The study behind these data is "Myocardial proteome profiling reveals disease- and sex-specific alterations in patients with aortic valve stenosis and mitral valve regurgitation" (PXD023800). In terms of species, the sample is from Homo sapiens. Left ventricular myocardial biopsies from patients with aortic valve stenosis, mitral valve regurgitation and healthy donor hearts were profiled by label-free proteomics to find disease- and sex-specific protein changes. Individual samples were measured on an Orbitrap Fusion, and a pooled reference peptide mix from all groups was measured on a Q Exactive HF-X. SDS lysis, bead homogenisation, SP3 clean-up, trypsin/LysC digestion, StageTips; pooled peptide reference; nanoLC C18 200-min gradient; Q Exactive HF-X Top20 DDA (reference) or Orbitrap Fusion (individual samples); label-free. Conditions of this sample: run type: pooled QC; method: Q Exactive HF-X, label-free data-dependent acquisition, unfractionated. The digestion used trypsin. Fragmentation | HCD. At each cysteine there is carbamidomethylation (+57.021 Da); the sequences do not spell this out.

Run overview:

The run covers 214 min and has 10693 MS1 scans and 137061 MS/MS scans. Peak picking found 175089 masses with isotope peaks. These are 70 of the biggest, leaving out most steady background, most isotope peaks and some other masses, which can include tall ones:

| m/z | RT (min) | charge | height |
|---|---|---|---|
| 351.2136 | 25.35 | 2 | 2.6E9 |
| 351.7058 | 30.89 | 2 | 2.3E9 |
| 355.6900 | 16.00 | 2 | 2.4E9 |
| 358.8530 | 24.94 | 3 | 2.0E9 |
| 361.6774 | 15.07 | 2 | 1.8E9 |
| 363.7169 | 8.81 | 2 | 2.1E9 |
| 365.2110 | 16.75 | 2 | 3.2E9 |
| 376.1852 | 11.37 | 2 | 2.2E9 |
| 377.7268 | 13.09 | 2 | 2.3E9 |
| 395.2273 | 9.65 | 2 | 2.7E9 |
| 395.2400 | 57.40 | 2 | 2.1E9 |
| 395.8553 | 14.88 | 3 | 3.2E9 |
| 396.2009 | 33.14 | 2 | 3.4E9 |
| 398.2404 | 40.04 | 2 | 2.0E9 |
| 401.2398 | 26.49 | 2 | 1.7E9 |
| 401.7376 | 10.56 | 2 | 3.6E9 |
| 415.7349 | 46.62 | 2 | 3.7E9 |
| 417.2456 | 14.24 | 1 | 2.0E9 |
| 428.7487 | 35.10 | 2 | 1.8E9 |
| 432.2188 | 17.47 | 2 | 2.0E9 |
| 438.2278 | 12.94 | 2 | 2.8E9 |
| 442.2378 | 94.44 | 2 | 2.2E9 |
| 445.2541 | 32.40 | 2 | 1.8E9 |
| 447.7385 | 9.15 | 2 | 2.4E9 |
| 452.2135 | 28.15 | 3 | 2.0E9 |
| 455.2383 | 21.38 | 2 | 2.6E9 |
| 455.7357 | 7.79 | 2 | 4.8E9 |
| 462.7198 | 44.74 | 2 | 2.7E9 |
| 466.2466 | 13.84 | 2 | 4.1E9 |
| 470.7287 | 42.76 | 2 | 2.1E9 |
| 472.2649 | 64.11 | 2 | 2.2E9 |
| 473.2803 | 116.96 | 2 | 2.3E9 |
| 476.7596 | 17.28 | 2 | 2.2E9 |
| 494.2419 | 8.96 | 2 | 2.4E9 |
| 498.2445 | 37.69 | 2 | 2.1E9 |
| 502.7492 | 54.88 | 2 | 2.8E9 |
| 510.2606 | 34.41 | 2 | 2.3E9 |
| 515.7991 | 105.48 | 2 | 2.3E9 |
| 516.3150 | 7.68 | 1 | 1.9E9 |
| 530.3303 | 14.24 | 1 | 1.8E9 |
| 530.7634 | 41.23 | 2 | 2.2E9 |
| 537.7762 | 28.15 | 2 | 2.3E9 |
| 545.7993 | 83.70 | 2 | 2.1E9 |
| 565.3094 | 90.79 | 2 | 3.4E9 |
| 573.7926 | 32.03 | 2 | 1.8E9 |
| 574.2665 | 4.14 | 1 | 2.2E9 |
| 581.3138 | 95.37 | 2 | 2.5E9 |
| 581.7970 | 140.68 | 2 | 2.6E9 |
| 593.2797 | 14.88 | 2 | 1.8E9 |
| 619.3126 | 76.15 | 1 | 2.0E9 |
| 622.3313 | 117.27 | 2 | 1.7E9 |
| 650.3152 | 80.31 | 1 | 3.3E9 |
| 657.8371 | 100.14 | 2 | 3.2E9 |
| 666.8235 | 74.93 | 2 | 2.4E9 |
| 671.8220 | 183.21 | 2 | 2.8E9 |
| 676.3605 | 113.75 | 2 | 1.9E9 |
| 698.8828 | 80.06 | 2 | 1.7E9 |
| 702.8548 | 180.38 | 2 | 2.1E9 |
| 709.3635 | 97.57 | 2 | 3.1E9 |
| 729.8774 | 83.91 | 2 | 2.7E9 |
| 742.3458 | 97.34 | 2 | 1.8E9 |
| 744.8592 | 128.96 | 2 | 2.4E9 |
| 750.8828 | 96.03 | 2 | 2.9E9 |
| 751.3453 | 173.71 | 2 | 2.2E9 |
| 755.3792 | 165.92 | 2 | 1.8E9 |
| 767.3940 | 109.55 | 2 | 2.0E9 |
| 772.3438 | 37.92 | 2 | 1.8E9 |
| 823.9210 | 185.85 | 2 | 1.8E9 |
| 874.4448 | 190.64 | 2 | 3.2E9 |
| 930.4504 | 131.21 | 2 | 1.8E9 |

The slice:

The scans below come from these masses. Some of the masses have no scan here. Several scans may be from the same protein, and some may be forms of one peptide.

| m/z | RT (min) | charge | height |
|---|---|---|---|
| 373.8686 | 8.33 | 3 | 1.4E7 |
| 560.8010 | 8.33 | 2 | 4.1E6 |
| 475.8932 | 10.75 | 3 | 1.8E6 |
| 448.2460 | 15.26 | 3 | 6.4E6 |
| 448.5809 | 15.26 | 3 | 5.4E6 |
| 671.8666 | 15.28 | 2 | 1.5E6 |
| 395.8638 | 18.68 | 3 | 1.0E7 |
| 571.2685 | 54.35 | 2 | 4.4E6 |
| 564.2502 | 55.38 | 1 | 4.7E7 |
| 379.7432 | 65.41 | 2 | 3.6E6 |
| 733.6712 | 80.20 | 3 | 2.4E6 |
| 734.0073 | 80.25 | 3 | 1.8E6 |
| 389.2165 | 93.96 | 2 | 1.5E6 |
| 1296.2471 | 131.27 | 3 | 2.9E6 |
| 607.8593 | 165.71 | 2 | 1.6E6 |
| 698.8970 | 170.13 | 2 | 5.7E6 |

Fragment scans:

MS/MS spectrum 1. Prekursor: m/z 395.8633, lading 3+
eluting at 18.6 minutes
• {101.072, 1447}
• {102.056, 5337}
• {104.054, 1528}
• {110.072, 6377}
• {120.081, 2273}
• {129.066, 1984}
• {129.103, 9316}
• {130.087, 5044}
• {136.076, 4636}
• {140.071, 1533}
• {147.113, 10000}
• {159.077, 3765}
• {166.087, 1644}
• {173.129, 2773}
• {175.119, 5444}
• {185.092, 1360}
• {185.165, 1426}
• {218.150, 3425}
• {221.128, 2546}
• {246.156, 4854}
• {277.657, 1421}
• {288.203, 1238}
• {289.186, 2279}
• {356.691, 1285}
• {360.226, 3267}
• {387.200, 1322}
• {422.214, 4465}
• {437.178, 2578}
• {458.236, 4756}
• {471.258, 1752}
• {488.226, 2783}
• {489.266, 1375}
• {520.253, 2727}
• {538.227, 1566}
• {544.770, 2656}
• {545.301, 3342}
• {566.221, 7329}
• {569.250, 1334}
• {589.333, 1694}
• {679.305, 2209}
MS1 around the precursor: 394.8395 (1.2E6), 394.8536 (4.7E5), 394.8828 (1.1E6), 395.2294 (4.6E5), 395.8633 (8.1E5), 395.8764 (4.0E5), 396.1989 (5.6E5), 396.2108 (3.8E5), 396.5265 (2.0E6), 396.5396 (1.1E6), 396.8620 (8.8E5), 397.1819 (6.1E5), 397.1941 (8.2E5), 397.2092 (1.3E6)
Annotated peaks:
a1+	102.056
imm. H	110.072
y1-H2O+	129.103
y1-NH3+	130.087
y1+	147.113
y2+	218.150
y3+	289.186
y4+	360.226
b4-H2O+	437.178
y5-H2O+	471.258
y5+	489.266
y10-NH3++	520.253
b5-H2O+	566.221
b6-H2O+	679.305
Best match: ETSHELEAAAK
Assignment confidence: 99%
Source protein: Coiled-coil domain-containing protein 141 (CCDC141, Q6ZP82)

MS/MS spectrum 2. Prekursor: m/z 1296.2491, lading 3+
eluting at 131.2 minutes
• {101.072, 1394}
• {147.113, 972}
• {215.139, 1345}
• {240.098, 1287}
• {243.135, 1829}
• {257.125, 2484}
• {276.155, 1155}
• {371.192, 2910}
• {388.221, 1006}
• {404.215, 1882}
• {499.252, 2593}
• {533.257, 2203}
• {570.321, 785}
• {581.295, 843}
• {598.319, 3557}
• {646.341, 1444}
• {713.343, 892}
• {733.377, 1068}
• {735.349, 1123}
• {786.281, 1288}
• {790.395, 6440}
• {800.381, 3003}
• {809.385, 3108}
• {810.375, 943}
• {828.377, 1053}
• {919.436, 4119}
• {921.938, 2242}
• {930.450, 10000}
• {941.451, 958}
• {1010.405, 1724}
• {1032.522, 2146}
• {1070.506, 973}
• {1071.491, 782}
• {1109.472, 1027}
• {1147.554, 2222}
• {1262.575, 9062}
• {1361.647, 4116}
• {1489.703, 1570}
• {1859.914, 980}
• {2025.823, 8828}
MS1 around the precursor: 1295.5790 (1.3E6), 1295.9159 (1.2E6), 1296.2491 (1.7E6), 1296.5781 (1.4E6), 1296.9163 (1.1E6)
Annotated peaks: no assignments
Best match: unknown

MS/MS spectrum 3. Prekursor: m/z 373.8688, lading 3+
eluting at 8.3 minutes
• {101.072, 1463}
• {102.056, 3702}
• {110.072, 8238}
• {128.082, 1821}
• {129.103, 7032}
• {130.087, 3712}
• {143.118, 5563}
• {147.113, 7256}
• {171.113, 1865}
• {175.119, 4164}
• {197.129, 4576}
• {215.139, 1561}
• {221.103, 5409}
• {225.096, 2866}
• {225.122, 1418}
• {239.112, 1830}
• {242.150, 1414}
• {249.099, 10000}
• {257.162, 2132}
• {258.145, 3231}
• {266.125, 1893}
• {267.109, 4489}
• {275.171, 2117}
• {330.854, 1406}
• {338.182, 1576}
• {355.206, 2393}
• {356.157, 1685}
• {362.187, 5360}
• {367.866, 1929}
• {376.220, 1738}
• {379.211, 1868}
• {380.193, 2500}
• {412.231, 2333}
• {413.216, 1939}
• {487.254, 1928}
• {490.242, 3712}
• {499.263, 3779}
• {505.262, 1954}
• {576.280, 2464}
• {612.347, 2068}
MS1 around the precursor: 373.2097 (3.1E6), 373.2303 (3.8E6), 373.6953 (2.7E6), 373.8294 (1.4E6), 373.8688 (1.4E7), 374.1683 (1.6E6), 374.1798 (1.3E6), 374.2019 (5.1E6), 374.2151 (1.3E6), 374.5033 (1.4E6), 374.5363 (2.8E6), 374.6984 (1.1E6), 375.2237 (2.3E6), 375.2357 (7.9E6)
Annotated peaks:
imm. Q	101.072
a1+	102.056
imm. H	110.072
y1-H2O+	129.103
y1-NH3+	130.087
y1+	147.113
internal SH	225.096
a2+	239.112
internal LQ	242.150
b2-H2O+	249.099
y2-H2O+	257.162
y2-NH3+	258.145
internal HQ	266.125
b2+	267.109
y2+	275.171
y8+++	330.854
internal LSH	338.182
b3-H2O+	362.187
parent-H2O+++	367.866
internal HLQ	379.211
b3+	380.193
y3+	412.231
b4-H2O+	490.242
y4+	499.263
y5+	612.347
Best match: EHLQLSHQK
Assignment confidence: 99%
Source protein: Coiled-coil domain-containing protein 141 (CCDC141, Q6ZP82)

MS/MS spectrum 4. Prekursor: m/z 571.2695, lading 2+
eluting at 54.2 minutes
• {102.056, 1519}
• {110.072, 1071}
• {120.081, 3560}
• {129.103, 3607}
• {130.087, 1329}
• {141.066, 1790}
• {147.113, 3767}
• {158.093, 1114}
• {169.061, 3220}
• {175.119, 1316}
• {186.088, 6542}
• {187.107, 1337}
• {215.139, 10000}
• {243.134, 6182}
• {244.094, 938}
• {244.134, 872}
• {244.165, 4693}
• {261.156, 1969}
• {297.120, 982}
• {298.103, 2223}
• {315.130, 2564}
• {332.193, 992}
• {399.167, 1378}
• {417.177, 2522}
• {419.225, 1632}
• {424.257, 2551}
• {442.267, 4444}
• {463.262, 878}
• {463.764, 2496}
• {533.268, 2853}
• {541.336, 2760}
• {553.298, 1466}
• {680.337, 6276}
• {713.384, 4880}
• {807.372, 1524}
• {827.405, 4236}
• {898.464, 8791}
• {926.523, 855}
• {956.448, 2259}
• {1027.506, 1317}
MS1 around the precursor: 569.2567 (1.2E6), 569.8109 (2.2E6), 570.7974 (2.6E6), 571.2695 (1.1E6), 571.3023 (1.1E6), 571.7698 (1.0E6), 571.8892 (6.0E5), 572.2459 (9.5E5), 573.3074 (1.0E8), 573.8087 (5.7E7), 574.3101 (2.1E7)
Annotated peaks:
imm. E	102.056
imm. F	120.081
y1-H2O+	129.103
y1-NH3+	130.087
y1+	147.113
a2+	158.093
b2-NH3+	169.061
b2+	186.088
y2+	261.156
b3-H2O+	297.120
b3-NH3+	298.103
b3+	315.130
y3+	332.193
y4+	419.225
y5+	533.268
y6+	680.337
y7+	827.405
y8+	956.448
Best match: ANEFFNSANK
Assignment confidence: 99%
Source protein: Coiled-coil domain-containing protein 141 (CCDC141, Q6ZP82)
Apparently also in the isolation window: LEGQGDVPTPK/2 at m/z 570.80, with b2+ 243.134, y2+ 244.165, y4+ 442.267, y5+ 541.336, y7+ 713.384, y9+ 898.464, y10+ 1027.506

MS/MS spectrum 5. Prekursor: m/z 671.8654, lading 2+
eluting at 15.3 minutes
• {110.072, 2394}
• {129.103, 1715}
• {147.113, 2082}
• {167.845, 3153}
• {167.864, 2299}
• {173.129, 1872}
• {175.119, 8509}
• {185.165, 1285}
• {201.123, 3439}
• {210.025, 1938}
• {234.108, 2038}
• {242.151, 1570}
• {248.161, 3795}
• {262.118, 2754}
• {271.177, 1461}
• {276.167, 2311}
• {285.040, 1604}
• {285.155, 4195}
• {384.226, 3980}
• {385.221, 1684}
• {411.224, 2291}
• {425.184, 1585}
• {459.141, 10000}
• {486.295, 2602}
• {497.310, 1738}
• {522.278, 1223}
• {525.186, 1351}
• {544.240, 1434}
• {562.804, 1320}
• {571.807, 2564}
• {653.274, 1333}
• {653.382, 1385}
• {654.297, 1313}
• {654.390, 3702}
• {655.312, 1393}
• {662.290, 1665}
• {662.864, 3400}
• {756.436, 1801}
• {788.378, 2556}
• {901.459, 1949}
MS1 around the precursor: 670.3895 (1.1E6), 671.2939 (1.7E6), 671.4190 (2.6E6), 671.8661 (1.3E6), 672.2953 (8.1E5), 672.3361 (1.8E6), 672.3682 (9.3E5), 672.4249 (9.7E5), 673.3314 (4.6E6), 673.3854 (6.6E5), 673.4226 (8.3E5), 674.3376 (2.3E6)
Annotated peaks:
imm. H	110.072
y1-H2O+	129.103
y1+	147.113
a2+	173.129
b2+	201.123
y2+	248.161
y3+	385.221
y4+	522.278
y9-H2O++	562.804
y9++	571.807
parent-H2O++	662.864
y6+	788.378
y7+	901.459
Best match: SLLQLHEHHTK
Assignment confidence: 99%
Source protein: Coiled-coil domain-containing protein 141 (CCDC141, Q6ZP82)

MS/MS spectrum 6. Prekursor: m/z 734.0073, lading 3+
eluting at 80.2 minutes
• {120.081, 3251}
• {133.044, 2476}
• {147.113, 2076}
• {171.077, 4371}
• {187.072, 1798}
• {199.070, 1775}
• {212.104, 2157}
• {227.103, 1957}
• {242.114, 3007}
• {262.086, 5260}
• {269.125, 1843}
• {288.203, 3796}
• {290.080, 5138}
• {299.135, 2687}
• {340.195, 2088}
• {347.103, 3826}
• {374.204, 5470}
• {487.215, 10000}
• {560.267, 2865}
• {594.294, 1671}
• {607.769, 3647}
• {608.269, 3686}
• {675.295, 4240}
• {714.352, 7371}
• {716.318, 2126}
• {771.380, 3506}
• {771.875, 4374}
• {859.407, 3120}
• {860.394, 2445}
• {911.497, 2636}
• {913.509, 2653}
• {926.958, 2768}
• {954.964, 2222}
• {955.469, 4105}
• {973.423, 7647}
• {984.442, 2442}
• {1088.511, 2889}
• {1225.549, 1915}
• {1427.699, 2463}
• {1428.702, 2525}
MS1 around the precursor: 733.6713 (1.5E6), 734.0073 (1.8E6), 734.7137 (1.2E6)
Annotated peaks:
a1+	133.044
y1+	147.113
a2+	262.086
internal GPN	269.125
b2+	290.080
b3+	347.103
y5+	594.294
y13++	714.352
y14++	771.380
y14++ isotope	771.875
y8+	859.407
y18++	954.964
y18++ isotope	955.469
y10+	1088.511
y13+	1427.699
y13+ isotope	1428.702
Best match: CEGPNVNPELTQGAHSSCLK selected as M+2
Assignment confidence: 90%
Source protein: Coiled-coil domain-containing protein 141 (CCDC141, Q6ZP82)

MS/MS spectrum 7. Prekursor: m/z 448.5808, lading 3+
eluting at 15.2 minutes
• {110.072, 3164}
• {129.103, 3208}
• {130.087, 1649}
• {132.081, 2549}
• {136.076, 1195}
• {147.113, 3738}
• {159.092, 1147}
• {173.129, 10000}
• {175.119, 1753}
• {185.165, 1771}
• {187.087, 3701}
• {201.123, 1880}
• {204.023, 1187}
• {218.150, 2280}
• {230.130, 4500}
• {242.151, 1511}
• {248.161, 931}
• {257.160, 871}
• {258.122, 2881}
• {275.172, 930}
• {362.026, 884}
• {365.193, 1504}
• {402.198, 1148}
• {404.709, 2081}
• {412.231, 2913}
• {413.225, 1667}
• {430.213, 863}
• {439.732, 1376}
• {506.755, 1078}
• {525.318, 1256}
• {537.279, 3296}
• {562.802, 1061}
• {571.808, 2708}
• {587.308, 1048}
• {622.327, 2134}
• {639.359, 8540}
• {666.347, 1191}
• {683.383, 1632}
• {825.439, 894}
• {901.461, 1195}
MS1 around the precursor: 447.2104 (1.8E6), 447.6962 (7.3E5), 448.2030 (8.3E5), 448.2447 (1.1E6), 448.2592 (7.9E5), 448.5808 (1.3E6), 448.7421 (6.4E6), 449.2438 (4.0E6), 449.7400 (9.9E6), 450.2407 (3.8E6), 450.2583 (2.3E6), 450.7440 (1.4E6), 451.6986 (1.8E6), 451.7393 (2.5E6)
Annotated peaks:
imm. H	110.072
y1-H2O+	129.103
y1-NH3+	130.087
y1+	147.113
a2+	173.129
b2+	201.123
y2+	248.161
y8-NH3++	506.755
y9-H2O++	562.802
y9++	571.808
y7+	901.461
Best match: SLLQLHEHHTK selected as M+1
Assignment confidence: 75%
Source protein: Coiled-coil domain-containing protein 141 (CCDC141, Q6ZP82), if the peptide is right

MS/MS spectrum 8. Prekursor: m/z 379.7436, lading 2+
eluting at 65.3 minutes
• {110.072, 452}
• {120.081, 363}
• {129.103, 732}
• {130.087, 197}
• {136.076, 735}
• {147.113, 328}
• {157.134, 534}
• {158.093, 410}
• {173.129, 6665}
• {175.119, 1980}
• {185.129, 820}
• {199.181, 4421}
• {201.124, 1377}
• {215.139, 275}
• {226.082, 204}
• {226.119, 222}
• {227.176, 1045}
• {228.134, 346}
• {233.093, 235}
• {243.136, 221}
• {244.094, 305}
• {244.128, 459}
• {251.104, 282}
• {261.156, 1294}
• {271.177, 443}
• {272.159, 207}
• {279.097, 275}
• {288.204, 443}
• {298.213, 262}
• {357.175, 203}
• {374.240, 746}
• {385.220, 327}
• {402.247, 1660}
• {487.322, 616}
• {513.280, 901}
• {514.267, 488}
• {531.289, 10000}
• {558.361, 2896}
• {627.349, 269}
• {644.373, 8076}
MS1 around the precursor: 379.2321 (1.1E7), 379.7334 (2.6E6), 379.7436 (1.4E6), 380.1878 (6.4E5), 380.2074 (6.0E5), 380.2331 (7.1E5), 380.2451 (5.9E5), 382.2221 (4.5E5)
Annotated peaks:
y1-H2O+	129.103
y1-NH3+	130.087
y1+	147.113
a2+	173.129
b2+	201.124
y2-NH3+	244.128
y2+	261.156
b3+	272.159
internal LAL	298.213
y3+	374.240
y4+	487.322
y5+	558.361
Best match: SLALLNK
Assignment confidence: 98%
Source protein: Coiled-coil domain-containing protein 141 (CCDC141, Q6ZP82)

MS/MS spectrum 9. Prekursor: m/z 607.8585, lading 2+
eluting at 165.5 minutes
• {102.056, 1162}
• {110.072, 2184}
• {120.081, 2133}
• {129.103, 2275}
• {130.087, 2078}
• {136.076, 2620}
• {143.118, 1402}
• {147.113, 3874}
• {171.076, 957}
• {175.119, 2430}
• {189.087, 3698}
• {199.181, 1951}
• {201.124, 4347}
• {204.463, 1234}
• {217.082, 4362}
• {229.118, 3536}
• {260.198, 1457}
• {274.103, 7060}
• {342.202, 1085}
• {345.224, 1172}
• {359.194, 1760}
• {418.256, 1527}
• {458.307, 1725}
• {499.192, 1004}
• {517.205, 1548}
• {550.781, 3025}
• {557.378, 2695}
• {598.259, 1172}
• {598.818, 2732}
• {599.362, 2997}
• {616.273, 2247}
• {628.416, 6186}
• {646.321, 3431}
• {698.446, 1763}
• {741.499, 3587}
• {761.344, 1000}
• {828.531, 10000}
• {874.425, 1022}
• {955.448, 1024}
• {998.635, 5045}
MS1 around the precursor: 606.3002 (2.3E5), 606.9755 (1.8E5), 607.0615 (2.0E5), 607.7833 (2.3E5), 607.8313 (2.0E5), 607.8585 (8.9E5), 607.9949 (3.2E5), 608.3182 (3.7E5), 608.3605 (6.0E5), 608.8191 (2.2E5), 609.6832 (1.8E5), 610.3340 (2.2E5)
Annotated peaks:
imm. E	102.056
y1+	175.119
a2+	189.087
internal LS	201.124
b2+	217.082
b3+	274.103
y3+	345.224
y4+	458.307
y5+	557.378
y6+	628.416
y7+	741.499
y8+	828.531
y10+	998.635
Best match: SEGLSLAVLAVR
Assignment confidence: 99%
Source protein: Coiled-coil domain-containing protein 141 (CCDC141, Q6ZP82)

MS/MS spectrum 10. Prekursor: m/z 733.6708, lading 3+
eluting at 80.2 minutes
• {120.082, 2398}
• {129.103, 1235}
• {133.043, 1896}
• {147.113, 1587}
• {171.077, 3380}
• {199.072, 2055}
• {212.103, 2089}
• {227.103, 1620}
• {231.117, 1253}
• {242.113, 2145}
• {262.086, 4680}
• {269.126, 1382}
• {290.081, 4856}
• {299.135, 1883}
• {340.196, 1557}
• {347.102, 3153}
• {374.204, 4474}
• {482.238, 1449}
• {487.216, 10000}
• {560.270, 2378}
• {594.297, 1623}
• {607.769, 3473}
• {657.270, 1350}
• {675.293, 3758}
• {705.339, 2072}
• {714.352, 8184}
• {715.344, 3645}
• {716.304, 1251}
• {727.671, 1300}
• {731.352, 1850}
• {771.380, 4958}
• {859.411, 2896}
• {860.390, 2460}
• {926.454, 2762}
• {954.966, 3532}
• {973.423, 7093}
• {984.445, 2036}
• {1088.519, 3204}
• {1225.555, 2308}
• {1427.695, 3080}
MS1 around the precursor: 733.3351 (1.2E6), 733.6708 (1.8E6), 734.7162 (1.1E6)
Annotated peaks:
y1-H2O+	129.103
a1+	133.043
y1+	147.113
internal PN	212.103
internal PE	227.103
a2+	262.086
internal GPN	269.126
b2+	290.081
b3+	347.102
y5+	594.297
b6+	657.270
y13-H2O++	705.339
y13++	714.352
y6+	731.352
y14++	771.380
y8+	859.411
y17++	926.454
y18++	954.966
y10+	1088.519
y13+	1427.695
Best match: CEGPNVNPELTQGAHSSCLK selected as M+1
Assignment confidence: 90%
Source protein: Coiled-coil domain-containing protein 141 (CCDC141, Q6ZP82)

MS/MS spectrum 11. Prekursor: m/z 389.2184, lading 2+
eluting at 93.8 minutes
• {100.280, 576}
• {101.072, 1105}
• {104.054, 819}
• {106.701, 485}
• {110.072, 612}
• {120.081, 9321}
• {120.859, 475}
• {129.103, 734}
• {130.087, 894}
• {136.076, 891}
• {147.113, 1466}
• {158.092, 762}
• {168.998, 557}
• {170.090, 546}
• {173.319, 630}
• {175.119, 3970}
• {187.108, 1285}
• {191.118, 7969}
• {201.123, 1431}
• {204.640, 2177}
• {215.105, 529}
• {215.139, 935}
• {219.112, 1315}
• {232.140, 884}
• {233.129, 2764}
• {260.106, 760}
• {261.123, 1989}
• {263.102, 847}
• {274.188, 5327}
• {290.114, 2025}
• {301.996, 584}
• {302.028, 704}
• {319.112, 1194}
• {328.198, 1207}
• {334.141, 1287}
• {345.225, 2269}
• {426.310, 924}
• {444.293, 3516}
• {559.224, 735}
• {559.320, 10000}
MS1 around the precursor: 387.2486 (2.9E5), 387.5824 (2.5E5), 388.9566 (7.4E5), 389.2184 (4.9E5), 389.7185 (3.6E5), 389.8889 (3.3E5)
Annotated peaks:
imm. F	120.081
y1-NH3+	158.092
y1+	175.119
a2+	191.118
b2+	219.112
y2+	232.140
internal FD	263.102
y3-NH3+	328.198
b3+	334.141
y3+	345.225
y4+	444.293
y5+	559.320
Best match: AFDVLGR
Assignment confidence: 98%
Source protein: Coiled-coil domain-containing protein 141 (CCDC141, Q6ZP82)

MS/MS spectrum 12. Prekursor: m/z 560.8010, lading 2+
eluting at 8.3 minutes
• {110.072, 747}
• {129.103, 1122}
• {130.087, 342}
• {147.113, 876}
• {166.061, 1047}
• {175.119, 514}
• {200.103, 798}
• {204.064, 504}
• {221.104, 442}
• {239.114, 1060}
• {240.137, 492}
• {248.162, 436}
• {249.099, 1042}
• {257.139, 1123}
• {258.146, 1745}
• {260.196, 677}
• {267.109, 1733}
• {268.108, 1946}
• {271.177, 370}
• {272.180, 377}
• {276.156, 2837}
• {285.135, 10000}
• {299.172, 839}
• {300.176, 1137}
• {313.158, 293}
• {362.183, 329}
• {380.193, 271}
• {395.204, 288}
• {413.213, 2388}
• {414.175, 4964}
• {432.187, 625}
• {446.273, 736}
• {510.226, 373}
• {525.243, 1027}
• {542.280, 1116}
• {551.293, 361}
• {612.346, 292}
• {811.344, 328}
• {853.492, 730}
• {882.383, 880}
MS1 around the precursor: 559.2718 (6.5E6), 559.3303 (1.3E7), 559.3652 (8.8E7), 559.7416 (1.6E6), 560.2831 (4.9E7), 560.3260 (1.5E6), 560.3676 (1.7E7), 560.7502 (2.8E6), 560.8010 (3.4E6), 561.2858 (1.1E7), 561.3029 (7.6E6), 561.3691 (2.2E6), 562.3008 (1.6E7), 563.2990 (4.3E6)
Annotated peaks:
imm. H	110.072
y1-H2O+	129.103
y1-NH3+	130.087
y1+	147.113
a2+	239.114
b2-H2O+	249.099
y2-NH3+	258.146
b2+	267.109
b3-H2O+	362.183
b3+	380.193
y3-NH3+	395.204
parent-H2O++	551.293
y5+	612.346
y7+	853.492
Best match: EHLQLSHQK selected as M+1
Assignment confidence: 98%
Source protein: Coiled-coil domain-containing protein 141 (CCDC141, Q6ZP82)

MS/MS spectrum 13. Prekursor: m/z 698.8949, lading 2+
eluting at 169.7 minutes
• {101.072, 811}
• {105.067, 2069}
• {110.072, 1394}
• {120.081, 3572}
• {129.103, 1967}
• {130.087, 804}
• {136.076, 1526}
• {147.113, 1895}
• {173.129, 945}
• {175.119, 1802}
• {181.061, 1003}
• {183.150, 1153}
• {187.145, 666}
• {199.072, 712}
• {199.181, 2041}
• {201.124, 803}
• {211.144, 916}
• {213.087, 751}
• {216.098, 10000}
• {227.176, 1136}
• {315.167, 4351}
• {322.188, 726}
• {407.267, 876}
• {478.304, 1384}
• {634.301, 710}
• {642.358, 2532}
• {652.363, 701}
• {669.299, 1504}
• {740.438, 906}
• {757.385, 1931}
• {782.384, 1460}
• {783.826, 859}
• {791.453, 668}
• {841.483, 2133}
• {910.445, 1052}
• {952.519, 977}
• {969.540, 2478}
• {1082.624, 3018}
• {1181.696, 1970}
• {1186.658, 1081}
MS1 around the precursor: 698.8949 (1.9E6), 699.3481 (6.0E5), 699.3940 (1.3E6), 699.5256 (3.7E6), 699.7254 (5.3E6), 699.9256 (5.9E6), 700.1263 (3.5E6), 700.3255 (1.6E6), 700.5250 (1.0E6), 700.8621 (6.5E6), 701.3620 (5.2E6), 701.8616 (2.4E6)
Annotated peaks:
imm. Q	101.072
imm. F	120.081
y1-H2O+	129.103
y1-NH3+	130.087
imm. Y	136.076
y1+	147.113
b2-NH3+	199.072
b2+	216.098
b3+	315.167
y3+	407.267
y4+	478.304
y6+	740.438
y7+	841.483
y8-NH3+	952.519
y8+	969.540
y9+	1082.624
y10+	1181.696
Best match: SQVLQTYVAFLK
Assignment confidence: 99%
Source protein: Coiled-coil domain-containing protein 141 (CCDC141, Q6ZP82)

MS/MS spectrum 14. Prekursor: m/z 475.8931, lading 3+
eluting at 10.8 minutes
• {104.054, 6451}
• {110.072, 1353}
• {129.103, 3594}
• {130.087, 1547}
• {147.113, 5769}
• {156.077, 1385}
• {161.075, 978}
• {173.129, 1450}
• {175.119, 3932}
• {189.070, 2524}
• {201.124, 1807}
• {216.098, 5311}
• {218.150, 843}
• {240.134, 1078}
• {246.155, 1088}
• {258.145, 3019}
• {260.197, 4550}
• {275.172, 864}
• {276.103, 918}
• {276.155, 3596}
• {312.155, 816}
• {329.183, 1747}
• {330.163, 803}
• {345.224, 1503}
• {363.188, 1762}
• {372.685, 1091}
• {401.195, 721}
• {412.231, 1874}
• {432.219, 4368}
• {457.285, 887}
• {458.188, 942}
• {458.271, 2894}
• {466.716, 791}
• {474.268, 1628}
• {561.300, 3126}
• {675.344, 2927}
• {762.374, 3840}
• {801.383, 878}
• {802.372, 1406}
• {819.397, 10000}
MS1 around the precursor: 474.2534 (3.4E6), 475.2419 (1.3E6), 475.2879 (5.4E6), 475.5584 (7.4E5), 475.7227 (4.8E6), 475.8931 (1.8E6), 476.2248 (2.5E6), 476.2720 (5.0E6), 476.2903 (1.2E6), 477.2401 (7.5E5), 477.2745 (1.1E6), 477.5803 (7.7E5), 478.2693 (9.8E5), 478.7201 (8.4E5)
Annotated peaks:
imm. H	110.072
y1-H2O+	129.103
y1-NH3+	130.087
y1+	147.113
Best match: VDHLTEQCSAHK selected as M+1
Assignment confidence: 55%
Other contenders: MGSVERM(ox)GSGIER selected as M+1 (20%)
Source protein: Coiled-coil domain-containing protein 141 (CCDC141, Q6ZP82), if the peptide is right

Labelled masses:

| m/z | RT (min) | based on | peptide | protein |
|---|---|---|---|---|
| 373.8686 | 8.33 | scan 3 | EHLQLSHQK | CCDC141 |
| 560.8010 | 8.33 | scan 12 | EHLQLSHQK selected as M+1 | CCDC141 |
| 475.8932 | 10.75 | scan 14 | VDHLTEQCSAHK selected as M+1 (uncertain) | CCDC141, if the peptide is right |
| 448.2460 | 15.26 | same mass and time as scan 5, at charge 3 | SLLQLHEHHTK | CCDC141 |
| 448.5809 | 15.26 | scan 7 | SLLQLHEHHTK selected as M+1 (uncertain) | CCDC141, if the peptide is right |
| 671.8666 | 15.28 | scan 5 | SLLQLHEHHTK | CCDC141 |
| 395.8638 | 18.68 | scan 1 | ETSHELEAAAK | CCDC141 |
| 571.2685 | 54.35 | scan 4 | ANEFFNSANK | CCDC141 |
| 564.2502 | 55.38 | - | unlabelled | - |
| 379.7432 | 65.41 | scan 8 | SLALLNK | CCDC141 |
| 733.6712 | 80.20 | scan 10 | CEGPNVNPELTQGAHSSCLK selected as M+1 | CCDC141 |
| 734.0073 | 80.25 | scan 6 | CEGPNVNPELTQGAHSSCLK selected as M+2 | CCDC141 |
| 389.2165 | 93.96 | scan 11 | AFDVLGR | CCDC141 |
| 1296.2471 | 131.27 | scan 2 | unlabelled | - |
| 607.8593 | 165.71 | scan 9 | SEGLSLAVLAVR | CCDC141 |
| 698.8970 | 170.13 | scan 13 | SQVLQTYVAFLK | CCDC141 |

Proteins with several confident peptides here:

- Scans 1, 3, 4, 5, 6, 8, 9, 10, 11, 12 and 13: 9 peptides of Coiled-coil domain-containing protein 141 (CCDC141, Q6ZP82). These scans cover residues 165-175, 181-187, 200-219, 325-333, 355-371, 381-392, 510-520 and 558-569 of its 1530 residues. Scans 7 and 14 may belong here too.